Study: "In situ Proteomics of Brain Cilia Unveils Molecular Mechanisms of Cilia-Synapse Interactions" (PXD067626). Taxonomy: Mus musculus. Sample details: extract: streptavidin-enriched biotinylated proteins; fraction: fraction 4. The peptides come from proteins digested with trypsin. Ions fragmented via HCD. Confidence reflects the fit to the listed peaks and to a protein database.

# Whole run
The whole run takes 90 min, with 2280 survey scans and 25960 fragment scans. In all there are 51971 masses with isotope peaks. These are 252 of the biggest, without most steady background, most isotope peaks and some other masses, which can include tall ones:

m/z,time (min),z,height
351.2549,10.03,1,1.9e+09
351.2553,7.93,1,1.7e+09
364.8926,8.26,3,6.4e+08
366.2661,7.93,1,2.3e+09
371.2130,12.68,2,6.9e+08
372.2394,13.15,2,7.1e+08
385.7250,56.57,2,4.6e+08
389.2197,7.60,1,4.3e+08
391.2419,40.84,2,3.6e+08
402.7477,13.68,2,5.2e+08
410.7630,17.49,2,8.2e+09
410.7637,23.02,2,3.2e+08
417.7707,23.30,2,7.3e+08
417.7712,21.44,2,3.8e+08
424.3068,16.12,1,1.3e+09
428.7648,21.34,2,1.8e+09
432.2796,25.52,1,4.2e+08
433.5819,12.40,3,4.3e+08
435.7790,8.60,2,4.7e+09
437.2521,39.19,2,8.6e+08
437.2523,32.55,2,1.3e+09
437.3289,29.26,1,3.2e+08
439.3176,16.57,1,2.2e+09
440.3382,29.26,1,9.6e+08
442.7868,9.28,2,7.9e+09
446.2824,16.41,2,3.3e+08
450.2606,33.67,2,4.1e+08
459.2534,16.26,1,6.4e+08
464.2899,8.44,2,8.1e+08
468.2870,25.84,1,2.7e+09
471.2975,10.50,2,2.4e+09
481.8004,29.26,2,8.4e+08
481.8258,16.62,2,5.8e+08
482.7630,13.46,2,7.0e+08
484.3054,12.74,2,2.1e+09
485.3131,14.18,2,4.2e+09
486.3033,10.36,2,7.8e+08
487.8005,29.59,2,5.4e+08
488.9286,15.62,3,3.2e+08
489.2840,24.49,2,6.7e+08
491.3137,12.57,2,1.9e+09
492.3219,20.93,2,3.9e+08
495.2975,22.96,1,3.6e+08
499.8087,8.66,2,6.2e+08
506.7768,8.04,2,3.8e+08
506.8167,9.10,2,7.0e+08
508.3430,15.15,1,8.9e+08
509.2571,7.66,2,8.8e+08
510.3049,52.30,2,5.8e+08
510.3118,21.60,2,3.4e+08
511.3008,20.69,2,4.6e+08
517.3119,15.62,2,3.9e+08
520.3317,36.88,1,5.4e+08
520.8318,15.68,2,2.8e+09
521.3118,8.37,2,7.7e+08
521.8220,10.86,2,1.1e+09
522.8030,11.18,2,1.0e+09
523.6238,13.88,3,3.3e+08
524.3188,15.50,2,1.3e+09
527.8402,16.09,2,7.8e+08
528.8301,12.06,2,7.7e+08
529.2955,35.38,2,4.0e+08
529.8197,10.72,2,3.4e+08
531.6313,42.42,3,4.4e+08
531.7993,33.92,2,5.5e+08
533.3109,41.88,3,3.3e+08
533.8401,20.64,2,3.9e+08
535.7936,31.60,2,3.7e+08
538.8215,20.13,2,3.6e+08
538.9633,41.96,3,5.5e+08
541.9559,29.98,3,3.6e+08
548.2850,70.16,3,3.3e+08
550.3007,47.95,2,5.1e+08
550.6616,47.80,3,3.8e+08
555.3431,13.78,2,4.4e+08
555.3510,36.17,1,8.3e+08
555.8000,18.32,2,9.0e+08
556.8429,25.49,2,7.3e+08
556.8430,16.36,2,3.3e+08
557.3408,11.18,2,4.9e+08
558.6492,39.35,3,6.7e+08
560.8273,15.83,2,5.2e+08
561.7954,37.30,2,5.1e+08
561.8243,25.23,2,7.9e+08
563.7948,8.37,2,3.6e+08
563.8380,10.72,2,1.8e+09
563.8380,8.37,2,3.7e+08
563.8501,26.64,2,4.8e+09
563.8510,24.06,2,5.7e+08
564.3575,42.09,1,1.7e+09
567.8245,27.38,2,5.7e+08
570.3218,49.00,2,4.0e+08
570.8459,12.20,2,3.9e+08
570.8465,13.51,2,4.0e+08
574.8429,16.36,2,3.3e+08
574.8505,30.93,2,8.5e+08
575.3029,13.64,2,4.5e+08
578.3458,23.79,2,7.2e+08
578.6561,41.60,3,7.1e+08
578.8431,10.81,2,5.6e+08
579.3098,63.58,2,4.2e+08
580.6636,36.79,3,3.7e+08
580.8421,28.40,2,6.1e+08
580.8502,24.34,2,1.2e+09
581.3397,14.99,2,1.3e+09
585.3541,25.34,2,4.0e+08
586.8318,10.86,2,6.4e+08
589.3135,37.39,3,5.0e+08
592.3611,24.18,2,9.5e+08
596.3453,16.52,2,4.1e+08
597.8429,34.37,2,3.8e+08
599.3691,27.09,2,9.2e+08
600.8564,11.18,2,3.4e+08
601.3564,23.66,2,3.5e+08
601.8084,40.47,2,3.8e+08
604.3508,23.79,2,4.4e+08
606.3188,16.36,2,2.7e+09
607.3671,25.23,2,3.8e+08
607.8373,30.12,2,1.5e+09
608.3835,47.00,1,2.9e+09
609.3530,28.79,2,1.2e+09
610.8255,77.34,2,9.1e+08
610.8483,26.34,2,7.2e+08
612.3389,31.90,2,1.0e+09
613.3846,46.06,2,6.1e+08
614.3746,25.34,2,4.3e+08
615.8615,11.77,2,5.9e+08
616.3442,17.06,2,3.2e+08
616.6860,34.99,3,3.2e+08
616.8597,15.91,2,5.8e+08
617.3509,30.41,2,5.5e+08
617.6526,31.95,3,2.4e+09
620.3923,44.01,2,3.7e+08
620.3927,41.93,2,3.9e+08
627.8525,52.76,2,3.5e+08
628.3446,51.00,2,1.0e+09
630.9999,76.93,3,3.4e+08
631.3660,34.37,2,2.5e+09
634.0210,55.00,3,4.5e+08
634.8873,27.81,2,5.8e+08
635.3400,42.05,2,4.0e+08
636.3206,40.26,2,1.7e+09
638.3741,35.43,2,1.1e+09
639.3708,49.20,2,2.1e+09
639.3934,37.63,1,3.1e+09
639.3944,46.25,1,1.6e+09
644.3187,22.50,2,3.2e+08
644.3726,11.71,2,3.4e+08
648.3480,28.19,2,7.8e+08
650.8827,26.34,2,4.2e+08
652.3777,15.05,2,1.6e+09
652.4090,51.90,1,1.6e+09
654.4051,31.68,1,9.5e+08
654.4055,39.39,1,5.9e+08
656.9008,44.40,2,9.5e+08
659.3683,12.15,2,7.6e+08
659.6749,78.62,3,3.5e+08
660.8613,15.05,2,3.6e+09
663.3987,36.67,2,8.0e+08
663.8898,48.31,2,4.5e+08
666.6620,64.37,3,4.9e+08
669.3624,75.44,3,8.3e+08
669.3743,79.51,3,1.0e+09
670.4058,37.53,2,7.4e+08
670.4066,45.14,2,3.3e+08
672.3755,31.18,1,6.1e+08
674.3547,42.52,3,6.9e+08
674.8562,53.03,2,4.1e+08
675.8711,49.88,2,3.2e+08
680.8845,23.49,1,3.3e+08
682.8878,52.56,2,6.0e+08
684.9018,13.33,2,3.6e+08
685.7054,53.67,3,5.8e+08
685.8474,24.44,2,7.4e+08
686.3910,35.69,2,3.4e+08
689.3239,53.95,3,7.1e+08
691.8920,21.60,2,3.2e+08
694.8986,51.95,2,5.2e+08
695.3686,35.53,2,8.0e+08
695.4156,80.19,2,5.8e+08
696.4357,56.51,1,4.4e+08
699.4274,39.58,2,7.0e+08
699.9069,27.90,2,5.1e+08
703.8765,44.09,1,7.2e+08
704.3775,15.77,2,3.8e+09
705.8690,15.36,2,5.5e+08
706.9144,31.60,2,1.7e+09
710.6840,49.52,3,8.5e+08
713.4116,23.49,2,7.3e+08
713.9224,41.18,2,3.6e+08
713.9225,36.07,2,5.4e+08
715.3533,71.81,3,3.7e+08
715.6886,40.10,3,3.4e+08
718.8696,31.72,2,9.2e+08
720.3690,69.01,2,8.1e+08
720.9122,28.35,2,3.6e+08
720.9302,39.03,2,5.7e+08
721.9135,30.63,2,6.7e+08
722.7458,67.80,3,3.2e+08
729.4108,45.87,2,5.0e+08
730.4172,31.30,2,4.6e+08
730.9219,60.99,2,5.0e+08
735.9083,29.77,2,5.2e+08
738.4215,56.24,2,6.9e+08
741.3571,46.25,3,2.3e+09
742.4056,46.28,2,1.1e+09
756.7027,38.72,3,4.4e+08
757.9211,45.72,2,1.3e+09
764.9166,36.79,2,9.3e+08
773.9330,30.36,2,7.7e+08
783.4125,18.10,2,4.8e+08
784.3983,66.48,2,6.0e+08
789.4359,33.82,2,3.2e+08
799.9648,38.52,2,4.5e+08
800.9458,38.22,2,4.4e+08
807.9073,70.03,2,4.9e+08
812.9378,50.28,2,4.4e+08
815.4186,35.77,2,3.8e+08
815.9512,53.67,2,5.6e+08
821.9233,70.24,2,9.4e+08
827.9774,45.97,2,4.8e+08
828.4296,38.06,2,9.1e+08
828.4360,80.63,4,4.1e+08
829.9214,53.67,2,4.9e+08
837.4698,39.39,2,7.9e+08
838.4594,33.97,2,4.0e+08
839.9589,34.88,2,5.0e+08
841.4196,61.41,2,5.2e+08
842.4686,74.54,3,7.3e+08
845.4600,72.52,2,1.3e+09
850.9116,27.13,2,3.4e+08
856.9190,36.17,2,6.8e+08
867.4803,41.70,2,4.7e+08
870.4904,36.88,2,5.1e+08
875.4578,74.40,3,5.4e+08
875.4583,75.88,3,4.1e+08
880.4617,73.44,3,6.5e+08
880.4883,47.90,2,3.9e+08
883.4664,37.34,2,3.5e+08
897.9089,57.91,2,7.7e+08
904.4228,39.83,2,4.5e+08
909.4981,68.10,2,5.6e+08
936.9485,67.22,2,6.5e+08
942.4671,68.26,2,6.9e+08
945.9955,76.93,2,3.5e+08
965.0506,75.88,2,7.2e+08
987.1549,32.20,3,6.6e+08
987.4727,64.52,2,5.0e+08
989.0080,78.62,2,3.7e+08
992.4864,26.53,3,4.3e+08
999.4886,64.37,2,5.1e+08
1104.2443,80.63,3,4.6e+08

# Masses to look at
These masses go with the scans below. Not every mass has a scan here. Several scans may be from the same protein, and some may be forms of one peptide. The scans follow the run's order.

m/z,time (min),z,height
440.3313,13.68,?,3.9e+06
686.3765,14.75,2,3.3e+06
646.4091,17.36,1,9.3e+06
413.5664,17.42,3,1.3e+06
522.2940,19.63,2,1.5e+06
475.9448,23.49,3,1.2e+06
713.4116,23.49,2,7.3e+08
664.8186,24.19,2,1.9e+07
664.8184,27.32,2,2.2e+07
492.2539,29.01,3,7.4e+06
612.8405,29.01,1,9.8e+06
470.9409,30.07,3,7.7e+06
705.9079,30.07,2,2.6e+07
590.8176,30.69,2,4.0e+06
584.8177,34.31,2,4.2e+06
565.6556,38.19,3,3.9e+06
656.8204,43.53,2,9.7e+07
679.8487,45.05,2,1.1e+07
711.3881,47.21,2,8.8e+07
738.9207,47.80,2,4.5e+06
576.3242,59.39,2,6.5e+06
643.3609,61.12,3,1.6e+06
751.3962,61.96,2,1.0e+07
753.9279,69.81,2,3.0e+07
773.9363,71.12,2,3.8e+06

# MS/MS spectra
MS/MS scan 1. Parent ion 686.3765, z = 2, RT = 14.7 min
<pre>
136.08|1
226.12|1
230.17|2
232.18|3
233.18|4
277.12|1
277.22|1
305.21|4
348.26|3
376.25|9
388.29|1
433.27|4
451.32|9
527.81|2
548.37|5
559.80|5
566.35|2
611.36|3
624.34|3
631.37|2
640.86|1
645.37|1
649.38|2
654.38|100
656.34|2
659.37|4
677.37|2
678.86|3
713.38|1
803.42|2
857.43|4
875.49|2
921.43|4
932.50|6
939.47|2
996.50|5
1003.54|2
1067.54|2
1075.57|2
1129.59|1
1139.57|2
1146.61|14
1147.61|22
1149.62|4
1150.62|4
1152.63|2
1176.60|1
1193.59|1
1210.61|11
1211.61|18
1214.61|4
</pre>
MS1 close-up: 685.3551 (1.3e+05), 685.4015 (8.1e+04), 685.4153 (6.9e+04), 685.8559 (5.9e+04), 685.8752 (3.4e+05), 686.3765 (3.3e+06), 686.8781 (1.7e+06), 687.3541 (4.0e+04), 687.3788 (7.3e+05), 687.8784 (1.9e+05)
What it could be:
- (+304.21)-AGPEM(+15.99)DK(+304.21) - 99%
Ion assignments: 305.21 [cleaved tag], 348.26 [a1], 376.25 [b1], 433.27 [b2], 451.32 [y1], 566.35 [y2], 631.37 [a4], 649.38 [y3-CH4SO], 654.38 [precursor-CH4SO^2], 659.37 [b4], 677.37 [precursor-H2O^2], 713.38 [y3], 857.43 [b6-CH4SO], 921.43 [b6], 932.50 [y6-CH4SO], 939.47 [y5], 996.50 [y6]

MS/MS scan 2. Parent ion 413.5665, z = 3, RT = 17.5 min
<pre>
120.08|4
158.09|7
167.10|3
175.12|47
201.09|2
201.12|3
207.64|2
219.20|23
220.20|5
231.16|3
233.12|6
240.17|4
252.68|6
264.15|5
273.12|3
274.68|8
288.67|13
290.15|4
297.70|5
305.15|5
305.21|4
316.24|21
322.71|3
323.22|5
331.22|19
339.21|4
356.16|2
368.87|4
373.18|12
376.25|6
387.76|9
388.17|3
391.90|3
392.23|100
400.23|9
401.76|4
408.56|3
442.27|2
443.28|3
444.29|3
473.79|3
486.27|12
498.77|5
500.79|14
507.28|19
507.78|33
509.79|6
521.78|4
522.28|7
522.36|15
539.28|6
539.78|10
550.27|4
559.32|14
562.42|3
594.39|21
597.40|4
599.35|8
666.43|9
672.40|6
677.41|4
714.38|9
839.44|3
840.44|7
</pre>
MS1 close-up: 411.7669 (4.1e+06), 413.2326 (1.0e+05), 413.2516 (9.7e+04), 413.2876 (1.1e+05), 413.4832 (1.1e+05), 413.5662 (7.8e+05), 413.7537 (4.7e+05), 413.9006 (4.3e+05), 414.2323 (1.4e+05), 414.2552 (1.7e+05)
What it could be:
- (+304.21)-RDILM(+15.99)DR - 99%
Ion assignments: 158.09 [y1-NH3], 175.12 [y1], 231.16 [b1^2], 273.12 [y2-NH3], 288.67 [b2^2], 290.15 [y2], 305.21 [cleaved tag], 373.18 [y3-CH4SO], 392.23 [precursor-CH4SO^3], 401.76 [b4^2], 486.27 [y4-CH4SO], 550.27 [y4], 559.32 [b2-NH3], 599.35 [y5-CH4SO], 672.40 [b3-NH3], 714.38 [y6-CH4SO]

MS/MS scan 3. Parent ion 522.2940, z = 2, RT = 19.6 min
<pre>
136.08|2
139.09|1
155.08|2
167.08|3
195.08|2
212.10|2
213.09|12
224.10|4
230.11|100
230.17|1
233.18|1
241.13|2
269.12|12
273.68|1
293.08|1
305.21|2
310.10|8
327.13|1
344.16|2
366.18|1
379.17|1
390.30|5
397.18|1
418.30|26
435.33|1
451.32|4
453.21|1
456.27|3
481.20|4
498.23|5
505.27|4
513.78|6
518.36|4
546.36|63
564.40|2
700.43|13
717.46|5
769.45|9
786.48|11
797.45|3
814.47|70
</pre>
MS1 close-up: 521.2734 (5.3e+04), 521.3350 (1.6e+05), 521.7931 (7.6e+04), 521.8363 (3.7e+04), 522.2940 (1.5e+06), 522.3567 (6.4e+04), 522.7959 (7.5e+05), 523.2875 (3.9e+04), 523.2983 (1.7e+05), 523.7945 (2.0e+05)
What it could be:
- (+304.21)-IQPGNPN - 90%
Ion assignments: 155.08 [PG internal], 212.10 [y2-H2O], 213.09 [y2-NH3], 230.11 [y2], 269.12 [PGN internal], 305.21 [cleaved tag], 327.13 [y3-NH3], 344.16 [y3], 366.18 [PGNP internal], 390.30 [a1], 397.18 [QPGN internal], 418.30 [b1], 481.20 [y5-NH3], 498.23 [y5], 513.78 [precursor-NH3^2], 518.36 [a2], 546.36 [b2], 700.43 [b4], 786.48 [a5], 797.45 [b5-NH3], 814.47 [b5]

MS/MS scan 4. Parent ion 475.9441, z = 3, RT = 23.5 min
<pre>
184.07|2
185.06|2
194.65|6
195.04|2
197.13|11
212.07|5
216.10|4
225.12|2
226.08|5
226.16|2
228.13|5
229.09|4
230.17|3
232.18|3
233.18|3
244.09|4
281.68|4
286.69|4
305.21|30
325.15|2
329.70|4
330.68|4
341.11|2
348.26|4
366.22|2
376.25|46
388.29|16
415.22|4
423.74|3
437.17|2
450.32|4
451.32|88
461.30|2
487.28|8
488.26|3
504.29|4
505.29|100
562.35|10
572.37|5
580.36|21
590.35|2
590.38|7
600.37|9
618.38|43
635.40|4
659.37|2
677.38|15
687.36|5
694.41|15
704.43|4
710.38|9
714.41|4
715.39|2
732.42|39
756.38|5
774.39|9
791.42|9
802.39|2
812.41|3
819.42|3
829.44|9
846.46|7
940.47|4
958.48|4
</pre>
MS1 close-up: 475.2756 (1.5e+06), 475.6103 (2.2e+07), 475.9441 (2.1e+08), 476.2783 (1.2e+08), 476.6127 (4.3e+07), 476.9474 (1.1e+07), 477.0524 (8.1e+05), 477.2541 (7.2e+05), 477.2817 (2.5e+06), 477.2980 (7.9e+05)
What it could be:
- (+304.21)-AELNNEK(+304.21) - 99%
Ion assignments: 216.10 [NE-CO internal], 226.08 [NE-H2O internal], 226.16 [y1^2], 228.13 [LN internal], 229.09 [NN internal], 244.09 [NE internal], 281.68 [y2-H2O^2], 305.21 [cleaved tag], 348.26 [a1], 376.25 [b1], 451.32 [y1], 487.28 [b2-H2O], 505.29 [b2], 562.35 [y2-H2O], 580.36 [y2], 590.38 [a3], 600.37 [b3-H2O], 618.38 [b3], 677.38 [y3-NH3], 694.41 [y3], 704.43 [a4], 714.41 [b4-H2O], 715.39 [b4-NH3], 732.42 [b4], 791.42 [y4-NH3], 829.44 [b5-NH3], 846.46 [b5], 958.48 [b6-NH3]

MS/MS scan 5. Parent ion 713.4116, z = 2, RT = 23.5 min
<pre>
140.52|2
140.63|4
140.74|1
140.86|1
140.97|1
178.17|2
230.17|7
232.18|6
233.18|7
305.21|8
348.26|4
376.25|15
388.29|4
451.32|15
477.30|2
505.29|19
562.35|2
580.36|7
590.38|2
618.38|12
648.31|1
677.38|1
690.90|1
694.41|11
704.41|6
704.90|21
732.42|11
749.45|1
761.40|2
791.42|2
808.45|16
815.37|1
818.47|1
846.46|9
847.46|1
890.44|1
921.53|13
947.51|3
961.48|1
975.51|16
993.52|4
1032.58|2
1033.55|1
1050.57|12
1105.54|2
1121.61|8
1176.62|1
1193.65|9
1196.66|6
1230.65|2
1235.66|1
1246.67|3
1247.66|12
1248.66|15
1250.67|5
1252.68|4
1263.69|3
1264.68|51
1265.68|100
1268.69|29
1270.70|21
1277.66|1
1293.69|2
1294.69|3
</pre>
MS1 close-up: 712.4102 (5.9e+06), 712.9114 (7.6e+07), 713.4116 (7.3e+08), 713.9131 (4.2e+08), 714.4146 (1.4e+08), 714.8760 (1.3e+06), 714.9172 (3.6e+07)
Same neutral mass as scan 4, in a different charge state and at about the same time. Shared peaks include scan 4's b1, b2, b3, b4, b5, y1, y2 and y3.
What it could be:
- (+304.21)-AELNNEK(+304.21) - 99%
Ion assignments: 305.21 [cleaved tag], 348.26 [a1], 376.25 [b1], 451.32 [y1], 477.30 [a2], 505.29 [b2], 562.35 [y2-H2O], 580.36 [y2], 590.38 [a3], 618.38 [b3], 677.38 [y3-NH3], 694.41 [y3], 704.41 [precursor-H2O^2], 704.90 [precursor-NH3^2], 732.42 [b4], 791.42 [y4-NH3], 808.45 [y4], 818.47 [a5], 846.46 [b5], 921.53 [y5], 947.51 [a6], 975.51 [b6], 1033.55 [y6-NH3], 1050.57 [y6]

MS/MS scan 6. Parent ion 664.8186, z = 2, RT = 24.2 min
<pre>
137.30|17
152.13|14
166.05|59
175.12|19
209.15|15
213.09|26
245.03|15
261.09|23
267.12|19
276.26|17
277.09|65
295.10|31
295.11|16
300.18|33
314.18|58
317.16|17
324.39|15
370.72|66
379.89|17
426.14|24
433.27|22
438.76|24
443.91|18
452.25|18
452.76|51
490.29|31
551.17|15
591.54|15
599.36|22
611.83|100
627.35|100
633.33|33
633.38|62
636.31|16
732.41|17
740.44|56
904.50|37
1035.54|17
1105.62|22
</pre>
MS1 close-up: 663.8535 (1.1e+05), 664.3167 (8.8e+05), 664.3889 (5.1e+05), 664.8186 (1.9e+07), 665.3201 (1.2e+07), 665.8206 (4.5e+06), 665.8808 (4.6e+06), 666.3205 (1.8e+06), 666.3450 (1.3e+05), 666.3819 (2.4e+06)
What it could be:
- (+304.21)-QGHIYMEM(+15.99) - 99%
Ion assignments: 166.05 [y1], 277.09 [y2-H2O], 295.10 [y2], 370.72 [b4^2], 426.14 [y3], 433.27 [b1], 452.25 [b5^2], 490.29 [b2], 599.36 [a3], 627.35 [b3], 740.44 [b4]

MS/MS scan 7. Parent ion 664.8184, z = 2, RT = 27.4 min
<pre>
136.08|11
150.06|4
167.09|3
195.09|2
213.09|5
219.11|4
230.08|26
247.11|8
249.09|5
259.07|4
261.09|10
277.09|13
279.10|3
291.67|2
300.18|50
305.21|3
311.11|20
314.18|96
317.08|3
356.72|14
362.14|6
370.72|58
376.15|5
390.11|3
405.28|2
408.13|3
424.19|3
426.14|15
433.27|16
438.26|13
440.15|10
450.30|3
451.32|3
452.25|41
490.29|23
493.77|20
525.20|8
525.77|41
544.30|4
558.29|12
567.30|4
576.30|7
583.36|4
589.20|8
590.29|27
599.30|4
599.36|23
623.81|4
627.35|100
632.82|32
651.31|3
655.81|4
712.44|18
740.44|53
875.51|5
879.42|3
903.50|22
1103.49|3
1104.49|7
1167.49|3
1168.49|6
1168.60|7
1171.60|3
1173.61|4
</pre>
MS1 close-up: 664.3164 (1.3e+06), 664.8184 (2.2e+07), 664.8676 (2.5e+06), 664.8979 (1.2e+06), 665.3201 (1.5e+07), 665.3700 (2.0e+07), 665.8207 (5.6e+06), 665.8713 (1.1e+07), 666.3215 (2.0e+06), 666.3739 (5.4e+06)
The same precursor as scan 6, but 3 min later. A modification may sit on another residue here, which would move the fragments between the two sites. The peaks in common include that scan's b1, b2, b3, b4, b4^2, b5^2 and y3.
What it could be:
- (+304.21)-QGHIYM(+15.99)EM - 99%
Ion assignments: 136.08 [Imm-Y], 150.06 [y1], 167.09 [GH-CO internal], 195.09 [GH internal], 249.09 [M(+15.99)E-CO internal], 259.07 [M(+15.99)E-H2O internal], 261.09 [y2-H2O], 277.09 [M(+15.99)E internal], 279.10 [y2], 305.21 [cleaved tag], 311.11 [YM(+15.99) internal], 362.14 [y3-CH4SO], 370.72 [b4^2], 405.28 [a1], 408.13 [y3-H2O], 424.19 [IYM(+15.99) internal], 426.14 [y3], 433.27 [b1], 440.15 [YM(+15.99)E internal], 452.25 [b5^2], 490.29 [b2], 525.20 [y4-CH4SO], 525.77 [b6^2], 589.20 [y4], 590.29 [b7^2], 599.36 [a3], 627.35 [b3], 632.82 [precursor-CH4SO^2], 655.81 [precursor-H2O^2], 712.44 [a4], 740.44 [b4], 875.51 [a5], 903.50 [b5]

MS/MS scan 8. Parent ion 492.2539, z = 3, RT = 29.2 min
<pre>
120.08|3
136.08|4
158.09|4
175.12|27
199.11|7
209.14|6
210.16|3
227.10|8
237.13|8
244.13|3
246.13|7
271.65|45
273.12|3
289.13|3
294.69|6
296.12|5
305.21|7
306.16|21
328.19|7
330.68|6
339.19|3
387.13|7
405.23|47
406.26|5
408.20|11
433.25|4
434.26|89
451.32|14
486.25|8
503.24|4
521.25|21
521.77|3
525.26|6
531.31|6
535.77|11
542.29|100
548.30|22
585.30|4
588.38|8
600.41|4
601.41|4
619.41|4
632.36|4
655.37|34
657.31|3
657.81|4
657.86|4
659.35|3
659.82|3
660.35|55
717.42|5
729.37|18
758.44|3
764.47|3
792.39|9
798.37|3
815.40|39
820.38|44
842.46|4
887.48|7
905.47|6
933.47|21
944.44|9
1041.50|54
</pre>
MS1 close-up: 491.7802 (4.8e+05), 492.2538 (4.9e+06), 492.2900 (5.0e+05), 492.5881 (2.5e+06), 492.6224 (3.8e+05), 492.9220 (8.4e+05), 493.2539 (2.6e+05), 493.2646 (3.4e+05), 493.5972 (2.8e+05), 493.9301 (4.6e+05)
What it could be:
- (+304.21)-EPEC(+57.02)IHVMR - 99%
Ion assignments: 158.09 [y1-NH3], 175.12 [y1], 199.11 [PE-CO internal], 209.14 [HV-CO internal], 227.10 [PE internal], 237.13 [HV internal], 271.65 [y4^2], 289.13 [y2-NH3], 305.21 [cleaved tag], 306.16 [y2], 328.19 [y5^2], 387.13 [PEC(+57.02) internal], 405.23 [y3], 406.26 [a1], 408.20 [y6^2], 434.26 [b1], 486.25 [precursor-H2O^3], 521.25 [y8^2], 525.26 [y4-NH3], 531.31 [b2], 535.77 [b6^2], 542.29 [y4], 585.30 [b7^2], 632.36 [a3], 655.37 [y5], 660.35 [b3], 792.39 [a4], 798.37 [y6-NH3], 815.40 [y6], 820.38 [b4], 905.47 [a5], 933.47 [b5], 944.44 [y7], 1041.50 [y8]

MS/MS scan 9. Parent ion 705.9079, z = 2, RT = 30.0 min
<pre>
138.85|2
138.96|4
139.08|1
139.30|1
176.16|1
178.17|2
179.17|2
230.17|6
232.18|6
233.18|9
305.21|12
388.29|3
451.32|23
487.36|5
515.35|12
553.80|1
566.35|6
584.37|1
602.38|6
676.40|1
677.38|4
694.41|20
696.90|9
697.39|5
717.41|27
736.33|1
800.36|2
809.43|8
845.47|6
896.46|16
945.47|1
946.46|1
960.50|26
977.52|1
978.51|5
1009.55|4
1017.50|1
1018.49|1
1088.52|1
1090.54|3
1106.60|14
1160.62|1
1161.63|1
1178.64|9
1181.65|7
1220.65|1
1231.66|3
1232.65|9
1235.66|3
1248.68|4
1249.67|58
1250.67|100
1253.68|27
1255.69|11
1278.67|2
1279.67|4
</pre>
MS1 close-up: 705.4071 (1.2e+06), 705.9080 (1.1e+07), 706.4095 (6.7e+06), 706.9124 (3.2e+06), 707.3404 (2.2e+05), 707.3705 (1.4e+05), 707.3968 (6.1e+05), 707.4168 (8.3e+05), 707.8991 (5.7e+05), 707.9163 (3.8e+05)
What it could be:
- (+304.21)-PLSDQDK(+304.21) - 99%
Ion assignments: 305.21 [cleaved tag], 451.32 [y1], 487.36 [a2], 515.35 [b2], 566.35 [y2], 584.37 [b3-H2O], 602.38 [b3], 676.40 [y3-H2O], 677.38 [y3-NH3], 694.41 [y3], 696.90 [precursor-H2O^2], 697.39 [precursor-NH3^2], 717.41 [b4], 809.43 [y4], 845.47 [b5], 896.46 [y5], 960.50 [b6], 1009.55 [y6]

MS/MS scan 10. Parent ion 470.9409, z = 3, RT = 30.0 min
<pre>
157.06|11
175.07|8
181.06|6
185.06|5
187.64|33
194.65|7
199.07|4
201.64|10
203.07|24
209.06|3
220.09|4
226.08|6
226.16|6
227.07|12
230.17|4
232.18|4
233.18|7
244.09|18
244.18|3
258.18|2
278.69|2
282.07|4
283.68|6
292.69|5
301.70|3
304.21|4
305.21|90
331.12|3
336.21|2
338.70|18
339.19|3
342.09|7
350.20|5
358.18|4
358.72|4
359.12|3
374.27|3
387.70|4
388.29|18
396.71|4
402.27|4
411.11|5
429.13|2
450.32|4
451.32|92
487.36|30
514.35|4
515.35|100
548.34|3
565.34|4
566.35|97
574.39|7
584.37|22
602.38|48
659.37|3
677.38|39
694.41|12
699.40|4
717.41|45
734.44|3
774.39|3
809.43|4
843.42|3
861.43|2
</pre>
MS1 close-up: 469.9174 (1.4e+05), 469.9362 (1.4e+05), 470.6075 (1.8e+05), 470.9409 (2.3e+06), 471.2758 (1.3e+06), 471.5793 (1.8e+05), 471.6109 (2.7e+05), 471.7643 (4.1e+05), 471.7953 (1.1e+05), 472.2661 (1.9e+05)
Same neutral mass as scan 9, at another charge and at about the same time. The peaks in common include that scan's b2, b3, b4, y1, y2, y3 and y4.
What it could be:
- (+304.21)-PLSDQDK(+304.21) - 99%
Ion assignments: 175.07 [SD-CO internal], 185.06 [SD-H2O internal], 203.07 [SD internal], 226.16 [y1^2], 244.09 [DQ internal], 283.68 [y2^2], 305.21 [cleaved tag], 331.12 [SDQ internal], 338.70 [y3-H2O^2], 339.19 [y3-NH3^2], 359.12 [DQD internal], 374.27 [a1], 396.71 [y4-NH3^2], 402.27 [b1], 451.32 [y1], 487.36 [a2], 515.35 [b2], 548.34 [y2-H2O], 566.35 [y2], 574.39 [a3], 584.37 [b3-H2O], 602.38 [b3], 677.38 [y3-NH3], 694.41 [y3], 699.40 [b4-H2O], 717.41 [b4], 809.43 [y4]

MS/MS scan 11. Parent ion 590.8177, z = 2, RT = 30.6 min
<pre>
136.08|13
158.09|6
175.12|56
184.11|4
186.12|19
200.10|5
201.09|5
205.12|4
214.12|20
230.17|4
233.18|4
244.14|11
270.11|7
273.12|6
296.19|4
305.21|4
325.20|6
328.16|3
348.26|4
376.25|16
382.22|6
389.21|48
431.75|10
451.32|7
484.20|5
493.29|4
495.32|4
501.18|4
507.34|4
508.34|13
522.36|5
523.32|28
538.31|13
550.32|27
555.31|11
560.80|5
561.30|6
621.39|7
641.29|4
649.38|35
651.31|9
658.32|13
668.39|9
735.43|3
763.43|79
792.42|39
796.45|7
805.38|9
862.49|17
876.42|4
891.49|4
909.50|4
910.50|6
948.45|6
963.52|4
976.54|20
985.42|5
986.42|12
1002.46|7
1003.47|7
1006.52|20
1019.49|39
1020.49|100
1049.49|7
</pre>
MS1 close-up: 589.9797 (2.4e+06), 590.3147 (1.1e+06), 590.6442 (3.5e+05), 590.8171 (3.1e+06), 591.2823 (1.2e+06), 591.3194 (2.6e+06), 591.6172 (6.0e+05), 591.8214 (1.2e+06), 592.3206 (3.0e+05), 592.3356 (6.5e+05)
What it could be:
- (+304.21)-AFPGDVDR - 95%
Ion assignments: 158.09 [y1-NH3], 175.12 [y1], 270.11 [PGD internal], 273.12 [y2-NH3], 305.21 [cleaved tag], 348.26 [a1], 376.25 [b1], 389.21 [y3], 484.20 [PGDVD internal], 495.32 [a2], 523.32 [b2], 641.29 [y6-NH3], 658.32 [y6], 792.42 [b5], 805.38 [y7], 891.49 [b6], 1006.52 [b7]

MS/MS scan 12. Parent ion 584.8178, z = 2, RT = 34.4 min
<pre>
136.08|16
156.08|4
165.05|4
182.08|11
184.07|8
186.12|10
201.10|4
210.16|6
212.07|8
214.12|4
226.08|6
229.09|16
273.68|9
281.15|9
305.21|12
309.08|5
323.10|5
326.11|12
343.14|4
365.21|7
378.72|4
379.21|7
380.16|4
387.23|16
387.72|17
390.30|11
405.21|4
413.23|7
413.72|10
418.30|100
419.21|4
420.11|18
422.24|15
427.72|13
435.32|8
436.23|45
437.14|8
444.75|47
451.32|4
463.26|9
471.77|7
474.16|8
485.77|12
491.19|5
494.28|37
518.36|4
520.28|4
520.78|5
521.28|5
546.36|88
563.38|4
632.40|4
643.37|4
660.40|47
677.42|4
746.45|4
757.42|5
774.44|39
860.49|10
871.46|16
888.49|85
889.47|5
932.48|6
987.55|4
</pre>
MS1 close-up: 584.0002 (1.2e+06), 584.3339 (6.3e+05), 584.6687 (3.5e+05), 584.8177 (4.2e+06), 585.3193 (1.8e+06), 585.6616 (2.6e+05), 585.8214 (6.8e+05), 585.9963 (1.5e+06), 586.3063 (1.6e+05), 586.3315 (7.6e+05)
What it could be:
- (+304.21)-LQNNNVY - 99%
Ion assignments: 136.08 [Imm-Y], 182.08 [y1], 186.12 [NV-CO internal], 201.10 [NN-CO internal], 214.12 [NV internal], 229.09 [NN internal], 281.15 [y2], 305.21 [cleaved tag], 343.14 [NNN internal], 390.30 [a1], 418.30 [b1], 518.36 [a2], 546.36 [b2], 632.40 [a3], 643.37 [b3-NH3], 660.40 [b3], 746.45 [a4], 757.42 [b4-NH3], 774.44 [b4], 860.49 [a5], 871.46 [b5-NH3], 888.49 [b5], 987.55 [b6]

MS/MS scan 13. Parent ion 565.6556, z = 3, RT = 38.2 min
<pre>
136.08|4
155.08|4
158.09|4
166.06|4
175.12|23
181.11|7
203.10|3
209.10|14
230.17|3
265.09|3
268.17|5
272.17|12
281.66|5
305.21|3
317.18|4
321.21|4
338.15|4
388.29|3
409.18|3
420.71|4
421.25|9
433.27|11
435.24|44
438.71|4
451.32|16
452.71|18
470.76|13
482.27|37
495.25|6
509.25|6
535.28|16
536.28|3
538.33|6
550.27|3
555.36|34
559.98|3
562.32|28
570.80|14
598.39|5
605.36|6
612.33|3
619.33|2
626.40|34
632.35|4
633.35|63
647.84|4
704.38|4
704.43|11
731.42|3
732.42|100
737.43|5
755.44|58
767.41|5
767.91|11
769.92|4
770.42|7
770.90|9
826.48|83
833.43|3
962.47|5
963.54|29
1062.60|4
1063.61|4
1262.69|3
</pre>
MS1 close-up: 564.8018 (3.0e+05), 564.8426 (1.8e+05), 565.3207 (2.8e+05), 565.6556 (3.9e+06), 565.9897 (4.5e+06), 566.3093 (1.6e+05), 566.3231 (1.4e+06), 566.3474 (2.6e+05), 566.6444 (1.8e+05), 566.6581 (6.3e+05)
What it could be:
- (+304.21)-QEAVHAEAPGLLR - 99%
Ion assignments: 155.08 [PG internal], 158.09 [y1-NH3], 175.12 [y1], 181.11 [HA-CO internal], 209.10 [HA internal], 268.17 [PGL internal], 305.21 [cleaved tag], 338.15 [HAE internal], 409.18 [HAEA internal], 433.27 [b1], 435.24 [b5^2], 470.76 [b6^2], 482.27 [y9^2], 535.28 [b7^2], 538.33 [y5-NH3], 555.36 [y5], 559.98 [precursor-NH3^3], 562.32 [b2], 570.80 [b8^2], 605.36 [a3], 619.33 [b9^2], 626.40 [y6], 633.35 [b3], 647.84 [b10^2], 704.38 [b11^2], 704.43 [a4], 732.42 [b4], 737.43 [y7-H2O], 755.44 [y7], 826.48 [y8], 963.54 [y9], 1062.60 [y10], 1063.61 [y10+i], 1262.69 [y12]

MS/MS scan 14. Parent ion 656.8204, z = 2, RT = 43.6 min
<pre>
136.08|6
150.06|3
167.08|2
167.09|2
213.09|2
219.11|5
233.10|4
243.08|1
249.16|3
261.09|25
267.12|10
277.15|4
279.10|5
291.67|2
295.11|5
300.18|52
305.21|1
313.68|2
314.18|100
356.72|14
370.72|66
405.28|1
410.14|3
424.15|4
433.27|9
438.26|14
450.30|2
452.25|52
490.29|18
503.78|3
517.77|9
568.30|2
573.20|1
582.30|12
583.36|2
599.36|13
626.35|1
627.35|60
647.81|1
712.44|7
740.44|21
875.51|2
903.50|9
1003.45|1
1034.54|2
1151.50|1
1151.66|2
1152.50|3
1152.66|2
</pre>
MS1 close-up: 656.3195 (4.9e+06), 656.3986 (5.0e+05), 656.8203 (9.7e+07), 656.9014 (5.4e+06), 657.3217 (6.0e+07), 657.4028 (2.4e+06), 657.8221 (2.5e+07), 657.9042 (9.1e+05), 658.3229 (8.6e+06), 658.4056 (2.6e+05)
Against scan 7, this peptide measures about 16.00 Da lighter. Shared peaks include scan 7's b2, b3, b4, b4^2, b5, b5^2, y1 and y2. Moved by the same mass, divided by the ion's charge: scan 7's b6^2 to 517.77, b7^2 to 582.30, y3 to 410.14, y4 to 573.20.
What it could be:
- (+304.21)-QGHIYMEM - 99%
Ion assignments: 136.08 [Imm-Y], 150.06 [y1], 249.16 [IY-CO internal], 261.09 [y2-H2O], 267.12 [YM-CO internal], 277.15 [IY internal], 279.10 [y2], 295.11 [YM internal], 305.21 [cleaved tag], 370.72 [b4^2], 405.28 [a1], 410.14 [y3], 424.15 [YME internal], 433.27 [b1], 452.25 [b5^2], 490.29 [b2], 517.77 [b6^2], 573.20 [y4], 582.30 [b7^2], 599.36 [a3], 627.35 [b3], 647.81 [precursor-H2O^2], 712.44 [a4], 740.44 [b4], 875.51 [a5], 903.50 [b5], 1034.54 [b6]

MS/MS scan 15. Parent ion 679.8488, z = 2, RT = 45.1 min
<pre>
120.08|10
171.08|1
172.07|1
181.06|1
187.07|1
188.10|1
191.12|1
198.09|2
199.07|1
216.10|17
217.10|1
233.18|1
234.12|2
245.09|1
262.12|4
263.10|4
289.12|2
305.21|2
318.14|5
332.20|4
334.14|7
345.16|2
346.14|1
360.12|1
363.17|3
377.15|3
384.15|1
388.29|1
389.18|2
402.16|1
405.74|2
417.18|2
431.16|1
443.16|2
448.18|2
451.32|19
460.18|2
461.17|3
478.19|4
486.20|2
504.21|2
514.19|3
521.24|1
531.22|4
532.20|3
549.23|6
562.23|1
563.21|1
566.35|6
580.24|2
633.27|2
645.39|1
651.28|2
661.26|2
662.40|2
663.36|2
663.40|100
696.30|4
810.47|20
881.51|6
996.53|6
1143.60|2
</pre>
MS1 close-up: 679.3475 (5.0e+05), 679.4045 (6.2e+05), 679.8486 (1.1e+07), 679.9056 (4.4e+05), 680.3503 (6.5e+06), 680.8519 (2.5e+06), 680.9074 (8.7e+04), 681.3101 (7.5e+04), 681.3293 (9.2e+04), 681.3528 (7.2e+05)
What it could be:
- TNFDAFPDK(+304.21) - 99%
Ion assignments: 120.08 [Imm-F], 187.07 [DA internal], 188.10 [a2], 198.09 [b2-H2O], 199.07 [b2-NH3], 216.10 [b2], 234.12 [NF-CO internal], 262.12 [NF internal], 263.10 [FD internal], 305.21 [cleaved tag], 334.14 [FDA internal], 345.16 [b3-H2O], 346.14 [b3-NH3], 363.17 [b3], 377.15 [NFD internal], 405.74 [y4^2], 448.18 [NFDA internal], 451.32 [y1], 460.18 [b4-H2O], 461.17 [b4-NH3], 478.19 [b4], 521.24 [a5], 531.22 [b5-H2O], 532.20 [b5-NH3], 549.23 [b5], 566.35 [y2], 645.39 [y3-H2O], 663.40 [y3], 696.30 [b6], 810.47 [y4], 881.51 [y5], 996.53 [y6], 1143.60 [y7]

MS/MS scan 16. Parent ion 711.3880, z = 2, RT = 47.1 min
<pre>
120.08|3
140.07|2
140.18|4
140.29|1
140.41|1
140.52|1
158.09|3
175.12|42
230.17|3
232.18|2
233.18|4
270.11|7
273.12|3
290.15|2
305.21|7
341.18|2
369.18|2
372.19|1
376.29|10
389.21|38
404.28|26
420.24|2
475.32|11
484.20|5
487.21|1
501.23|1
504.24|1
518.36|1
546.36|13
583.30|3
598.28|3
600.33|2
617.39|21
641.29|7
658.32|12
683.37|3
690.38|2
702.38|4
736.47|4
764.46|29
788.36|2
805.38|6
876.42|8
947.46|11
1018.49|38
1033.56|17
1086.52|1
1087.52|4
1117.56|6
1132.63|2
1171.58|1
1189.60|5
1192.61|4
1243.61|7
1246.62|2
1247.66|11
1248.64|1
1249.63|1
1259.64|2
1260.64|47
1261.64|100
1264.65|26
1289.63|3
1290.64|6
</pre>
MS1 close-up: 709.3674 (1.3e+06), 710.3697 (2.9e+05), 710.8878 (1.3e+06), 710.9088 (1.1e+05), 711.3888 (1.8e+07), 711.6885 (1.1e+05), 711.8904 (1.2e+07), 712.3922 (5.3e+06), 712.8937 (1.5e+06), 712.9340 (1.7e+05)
Compared with scan 11, this peptide measures about 241.14 Da heavier. Shared peaks include that scan's y1, y3, y6 and y7. Moved by the same mass: scan 11's b1 to 617.39 (b4 here), b2 to 764.46 (b5 here), b5 to 1033.56 (b8 here), b6 to 1132.63 (b9 here), b7 to 1247.66 (b10 here).
What it could be:
- (+304.21)-VAAAFPGDVDR - 99%
Ion assignments: 120.08 [Imm-F], 158.09 [y1-NH3], 175.12 [y1], 270.11 [PGD internal], 273.12 [y2-NH3], 290.15 [y2], 305.21 [cleaved tag], 369.18 [PGDV internal], 372.19 [y3-NH3], 376.29 [a1], 389.21 [y3], 404.28 [b1], 475.32 [b2], 484.20 [PGDVD internal], 487.21 [y4-NH3], 504.24 [y4], 518.36 [a3], 546.36 [b3], 617.39 [b4], 641.29 [y6-NH3], 658.32 [y6], 702.38 [precursor-H2O^2], 736.47 [a5], 764.46 [b5], 788.36 [y7-NH3], 805.38 [y7], 876.42 [y8], 947.46 [y9], 1018.49 [y10], 1033.56 [b8], 1132.63 [b9], 1247.66 [b10]

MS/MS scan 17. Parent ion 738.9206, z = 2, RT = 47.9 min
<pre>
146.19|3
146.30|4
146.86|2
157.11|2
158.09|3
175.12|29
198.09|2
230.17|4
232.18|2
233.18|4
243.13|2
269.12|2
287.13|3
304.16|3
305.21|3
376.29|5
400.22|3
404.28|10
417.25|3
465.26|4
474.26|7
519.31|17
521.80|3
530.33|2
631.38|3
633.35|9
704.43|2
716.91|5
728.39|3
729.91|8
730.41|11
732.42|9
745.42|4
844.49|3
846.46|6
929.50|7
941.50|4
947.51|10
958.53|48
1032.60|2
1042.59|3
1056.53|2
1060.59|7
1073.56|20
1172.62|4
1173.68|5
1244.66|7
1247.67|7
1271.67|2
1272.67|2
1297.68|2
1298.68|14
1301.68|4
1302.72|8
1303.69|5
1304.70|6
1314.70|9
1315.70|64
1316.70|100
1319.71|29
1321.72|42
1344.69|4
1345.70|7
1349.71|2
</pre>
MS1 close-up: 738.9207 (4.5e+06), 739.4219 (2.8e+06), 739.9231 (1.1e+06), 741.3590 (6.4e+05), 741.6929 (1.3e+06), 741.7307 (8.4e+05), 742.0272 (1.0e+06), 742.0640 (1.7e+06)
What it could be:
- (+304.21)-VDNVNTIIER - 99%
Ion assignments: 157.11 [y1-H2O], 158.09 [y1-NH3], 175.12 [y1], 243.13 [IE internal], 287.13 [y2-NH3], 304.16 [y2], 305.21 [cleaved tag], 376.29 [a1], 400.22 [y3-NH3], 404.28 [b1], 417.25 [y3], 519.31 [b2], 530.33 [y4], 631.38 [y5], 633.35 [b3], 704.43 [a4], 728.39 [y6-NH3], 729.91 [precursor-H2O^2], 730.41 [precursor-NH3^2], 732.42 [b4], 745.42 [y6], 844.49 [y7], 846.46 [b5], 929.50 [b6-H2O], 941.50 [y8-NH3], 947.51 [b6], 958.53 [y8], 1032.60 [a7], 1042.59 [b7-H2O], 1056.53 [y9-NH3], 1060.59 [b7], 1073.56 [y9], 1173.68 [b8], 1302.72 [b9]

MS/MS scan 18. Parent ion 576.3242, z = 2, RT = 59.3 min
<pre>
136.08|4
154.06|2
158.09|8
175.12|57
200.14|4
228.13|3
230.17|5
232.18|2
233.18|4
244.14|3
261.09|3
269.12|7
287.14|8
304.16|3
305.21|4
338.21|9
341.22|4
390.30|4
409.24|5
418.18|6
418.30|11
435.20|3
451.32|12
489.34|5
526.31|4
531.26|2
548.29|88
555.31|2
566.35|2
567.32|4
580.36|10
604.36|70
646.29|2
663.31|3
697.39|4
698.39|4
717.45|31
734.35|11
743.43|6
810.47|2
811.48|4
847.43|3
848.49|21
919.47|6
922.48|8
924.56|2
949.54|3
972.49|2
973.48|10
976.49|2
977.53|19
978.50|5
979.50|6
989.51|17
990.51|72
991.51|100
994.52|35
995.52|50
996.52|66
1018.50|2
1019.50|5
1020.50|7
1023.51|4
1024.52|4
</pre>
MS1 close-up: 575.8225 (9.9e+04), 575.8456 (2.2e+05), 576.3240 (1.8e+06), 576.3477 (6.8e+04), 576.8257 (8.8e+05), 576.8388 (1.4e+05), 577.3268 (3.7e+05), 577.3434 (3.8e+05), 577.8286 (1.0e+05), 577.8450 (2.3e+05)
What it could be:
- (+304.21)-LADLMER - 99%
Ion assignments: 158.09 [y1-NH3], 175.12 [y1], 261.09 [ME internal], 287.14 [y2-NH3], 304.16 [y2], 305.21 [cleaved tag], 390.30 [a1], 418.18 [y3-NH3], 418.30 [b1], 435.20 [y3], 489.34 [b2], 531.26 [y4-NH3], 548.29 [y4], 567.32 [precursor-H2O^2], 604.36 [b3], 646.29 [y5-NH3], 663.31 [y5], 717.45 [b4], 734.35 [y6], 848.49 [b5], 949.54 [a6], 977.53 [b6]

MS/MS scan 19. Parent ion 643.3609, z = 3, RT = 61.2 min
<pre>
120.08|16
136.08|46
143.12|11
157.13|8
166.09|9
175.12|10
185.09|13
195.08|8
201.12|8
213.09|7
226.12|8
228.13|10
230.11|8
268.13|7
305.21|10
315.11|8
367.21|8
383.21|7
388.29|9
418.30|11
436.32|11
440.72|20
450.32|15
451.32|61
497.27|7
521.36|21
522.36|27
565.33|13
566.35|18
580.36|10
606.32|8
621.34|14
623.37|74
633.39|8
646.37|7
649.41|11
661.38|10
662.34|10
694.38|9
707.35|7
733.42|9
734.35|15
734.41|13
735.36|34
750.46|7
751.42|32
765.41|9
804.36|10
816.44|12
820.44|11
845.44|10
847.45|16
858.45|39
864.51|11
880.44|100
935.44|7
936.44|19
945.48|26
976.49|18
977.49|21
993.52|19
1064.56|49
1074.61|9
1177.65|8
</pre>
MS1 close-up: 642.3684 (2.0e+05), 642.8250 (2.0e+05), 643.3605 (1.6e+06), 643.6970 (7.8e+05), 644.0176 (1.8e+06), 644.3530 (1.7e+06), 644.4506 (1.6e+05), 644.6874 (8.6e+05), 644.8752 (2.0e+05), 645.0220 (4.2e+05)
What it could be:
- (+304.21)-LM(+15.99)EADIAIQGDK(+304.21) - 99%
Ion assignments: 305.21 [cleaved tag], 367.21 [y4-H2O^2], 418.30 [b1], 451.32 [y1], 565.33 [b2], 566.35 [y2], 623.37 [y3], 694.38 [b3], 733.42 [y4-H2O], 751.42 [y4], 765.41 [b4], 816.44 [b5-CH4SO], 864.51 [y5], 880.44 [b5], 993.52 [b6], 1064.56 [b7], 1177.65 [b8]

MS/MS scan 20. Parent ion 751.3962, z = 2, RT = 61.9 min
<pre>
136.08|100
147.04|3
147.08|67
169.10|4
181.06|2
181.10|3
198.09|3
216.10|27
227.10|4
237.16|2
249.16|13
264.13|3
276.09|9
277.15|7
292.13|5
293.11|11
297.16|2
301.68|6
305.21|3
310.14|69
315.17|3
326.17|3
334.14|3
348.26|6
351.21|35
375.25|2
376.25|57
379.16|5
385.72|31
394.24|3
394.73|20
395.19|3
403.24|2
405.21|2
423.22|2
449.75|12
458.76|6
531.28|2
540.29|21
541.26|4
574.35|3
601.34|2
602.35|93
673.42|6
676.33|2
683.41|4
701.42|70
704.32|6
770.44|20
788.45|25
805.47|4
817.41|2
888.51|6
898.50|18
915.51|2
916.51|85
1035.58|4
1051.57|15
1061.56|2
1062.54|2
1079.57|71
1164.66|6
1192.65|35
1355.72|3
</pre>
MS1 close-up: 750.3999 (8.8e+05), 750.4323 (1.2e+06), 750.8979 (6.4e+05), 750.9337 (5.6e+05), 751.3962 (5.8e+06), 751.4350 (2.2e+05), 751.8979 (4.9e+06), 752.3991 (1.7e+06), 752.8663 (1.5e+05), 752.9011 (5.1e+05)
What it could be:
- (+304.21)-APEVSQYIYQ - 99%
Ion assignments: 136.08 [Imm-Y], 147.08 [y1], 198.09 [SQ-H2O internal], 216.10 [SQ internal], 227.10 [PE internal], 249.16 [YI-CO internal], 277.15 [YI internal], 292.13 [y2-H2O], 293.11 [y2-NH3], 297.16 [VSQ-H2O internal], 305.21 [cleaved tag], 310.14 [y2], 315.17 [VSQ internal], 326.17 [PEV internal], 348.26 [a1], 376.25 [b1], 379.16 [SQY internal], 405.21 [y3-H2O], 423.22 [y3], 541.26 [PEVSQ internal], 574.35 [a3], 602.35 [b3], 673.42 [a4], 683.41 [b4-H2O], 701.42 [b4], 704.32 [PEVSQY internal], 770.44 [b5-H2O], 788.45 [b5], 888.51 [a6], 898.50 [b6-H2O], 916.51 [b6], 1051.57 [a7], 1061.56 [b7-H2O], 1062.54 [b7-NH3], 1079.57 [b7], 1164.66 [a8], 1192.65 [b8], 1355.72 [b9]

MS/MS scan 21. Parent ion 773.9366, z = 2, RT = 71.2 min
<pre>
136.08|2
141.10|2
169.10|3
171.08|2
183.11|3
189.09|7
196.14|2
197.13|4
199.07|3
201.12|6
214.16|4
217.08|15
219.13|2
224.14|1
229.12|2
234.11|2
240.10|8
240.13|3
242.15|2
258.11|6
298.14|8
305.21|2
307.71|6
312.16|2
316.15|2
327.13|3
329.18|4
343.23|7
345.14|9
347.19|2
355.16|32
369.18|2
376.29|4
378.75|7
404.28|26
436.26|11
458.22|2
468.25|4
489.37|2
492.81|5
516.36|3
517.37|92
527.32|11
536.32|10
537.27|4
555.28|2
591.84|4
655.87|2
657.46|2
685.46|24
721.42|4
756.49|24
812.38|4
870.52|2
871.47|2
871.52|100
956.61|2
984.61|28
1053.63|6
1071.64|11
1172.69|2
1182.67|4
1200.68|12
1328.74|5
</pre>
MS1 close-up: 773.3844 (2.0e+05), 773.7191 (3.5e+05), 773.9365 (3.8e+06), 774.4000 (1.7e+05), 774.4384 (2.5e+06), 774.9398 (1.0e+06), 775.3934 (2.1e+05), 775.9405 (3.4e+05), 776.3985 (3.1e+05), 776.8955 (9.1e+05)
What it could be:
- (+304.21)-VIPAADLSEQIS - 99%
Ion assignments: 141.10 [PA-CO internal], 169.10 [PA internal], 189.09 [SE-CO internal], 199.07 [SE-H2O internal], 201.12 [y2-H2O], 214.16 [QI-CO internal], 217.08 [SE internal], 219.13 [y2], 229.12 [DL internal], 240.10 [EQ-H2O internal], 240.13 [PAA internal], 242.15 [QI internal], 258.11 [EQ internal], 298.14 [DLS-H2O internal], 305.21 [cleaved tag], 316.15 [DLS internal], 327.13 [SEQ-H2O internal], 329.18 [y3-H2O], 345.14 [SEQ internal], 347.19 [y3], 355.16 [PAAD internal], 376.29 [a1], 404.28 [b1], 458.22 [y4-H2O], 468.25 [PAADL internal], 489.37 [a2], 517.37 [b2], 555.28 [PAADLS internal], 657.46 [a4], 685.46 [b4], 756.49 [b5], 871.52 [b6], 956.61 [a7], 984.61 [b7], 1053.63 [b8-H2O], 1071.64 [b8], 1172.69 [a9], 1182.67 [b9-H2O], 1200.68 [b9], 1328.74 [b10]

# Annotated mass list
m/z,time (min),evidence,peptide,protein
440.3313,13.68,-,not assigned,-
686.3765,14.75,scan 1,(+304.21)-AGPEM(+15.99)DK(+304.21),Cnot1
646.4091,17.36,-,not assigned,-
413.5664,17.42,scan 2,(+304.21)-RDILM(+15.99)DR,Cnot1
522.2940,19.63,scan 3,(+304.21)-IQPGNPN,Ap2b1
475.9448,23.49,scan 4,(+304.21)-AELNNEK(+304.21),Ap2b1
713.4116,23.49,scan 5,(+304.21)-AELNNEK(+304.21),Ap2b1
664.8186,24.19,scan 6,(+304.21)-QGHIYMEM(+15.99),Ap2b1
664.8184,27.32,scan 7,(+304.21)-QGHIYM(+15.99)EM,Ap2b1
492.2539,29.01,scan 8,(+304.21)-EPEC(+57.02)IHVMR,Hspa12a
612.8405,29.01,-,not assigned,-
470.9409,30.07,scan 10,(+304.21)-PLSDQDK(+304.21),Pygm
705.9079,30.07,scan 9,(+304.21)-PLSDQDK(+304.21),Pygm
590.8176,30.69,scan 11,(+304.21)-AFPGDVDR,Pygm
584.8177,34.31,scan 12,(+304.21)-LQNNNVY,Ap2b1
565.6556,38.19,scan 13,(+304.21)-QEAVHAEAPGLLR,Mtmr12
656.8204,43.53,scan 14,(+304.21)-QGHIYMEM,Ap2b1
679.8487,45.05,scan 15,TNFDAFPDK(+304.21),Pygm
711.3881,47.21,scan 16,(+304.21)-VAAAFPGDVDR,Pygm
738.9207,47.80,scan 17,(+304.21)-VDNVNTIIER,a variant or close relative of Sptb
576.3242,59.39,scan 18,(+304.21)-LADLMER,Aldh1a1 (or a close relative)
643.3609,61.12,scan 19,(+304.21)-LM(+15.99)EADIAIQGDK(+304.21),Sptb
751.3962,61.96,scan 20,(+304.21)-APEVSQYIYQ,Ap2b1
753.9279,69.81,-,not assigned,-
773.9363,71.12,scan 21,(+304.21)-VIPAADLSEQIS,Pygm

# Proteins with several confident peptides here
- Scans 1 and 2: 2 peptides of CCR4-NOT transcription complex subunit 1 (Cnot1, Q6ZQ08). These scans cover residues 232-238 and 1514-1520 of its 2375 residues.
- Scans 3, 4, 5, 6, 7, 12, 14 and 20: 5 peptides of AP-2 complex subunit beta (Ap2b1, Q9DBG3). These scans cover residues 20-26, 733-740, 868-874, 905-911 and 920-929 of its 937 residues.
- Scans 9, 10, 11, 15, 16 and 21: 5 peptides of Glycogen phosphorylase, muscle form (Pygm, Q9WUB3). These scans cover residues 4-10, 325-333, 415-425 and 657-668 of its 842 residues.
- Scans 17 and 19: 2 peptides of Spectrin beta chain, erythrocytic (Sptb, P15508) or of its close relatives.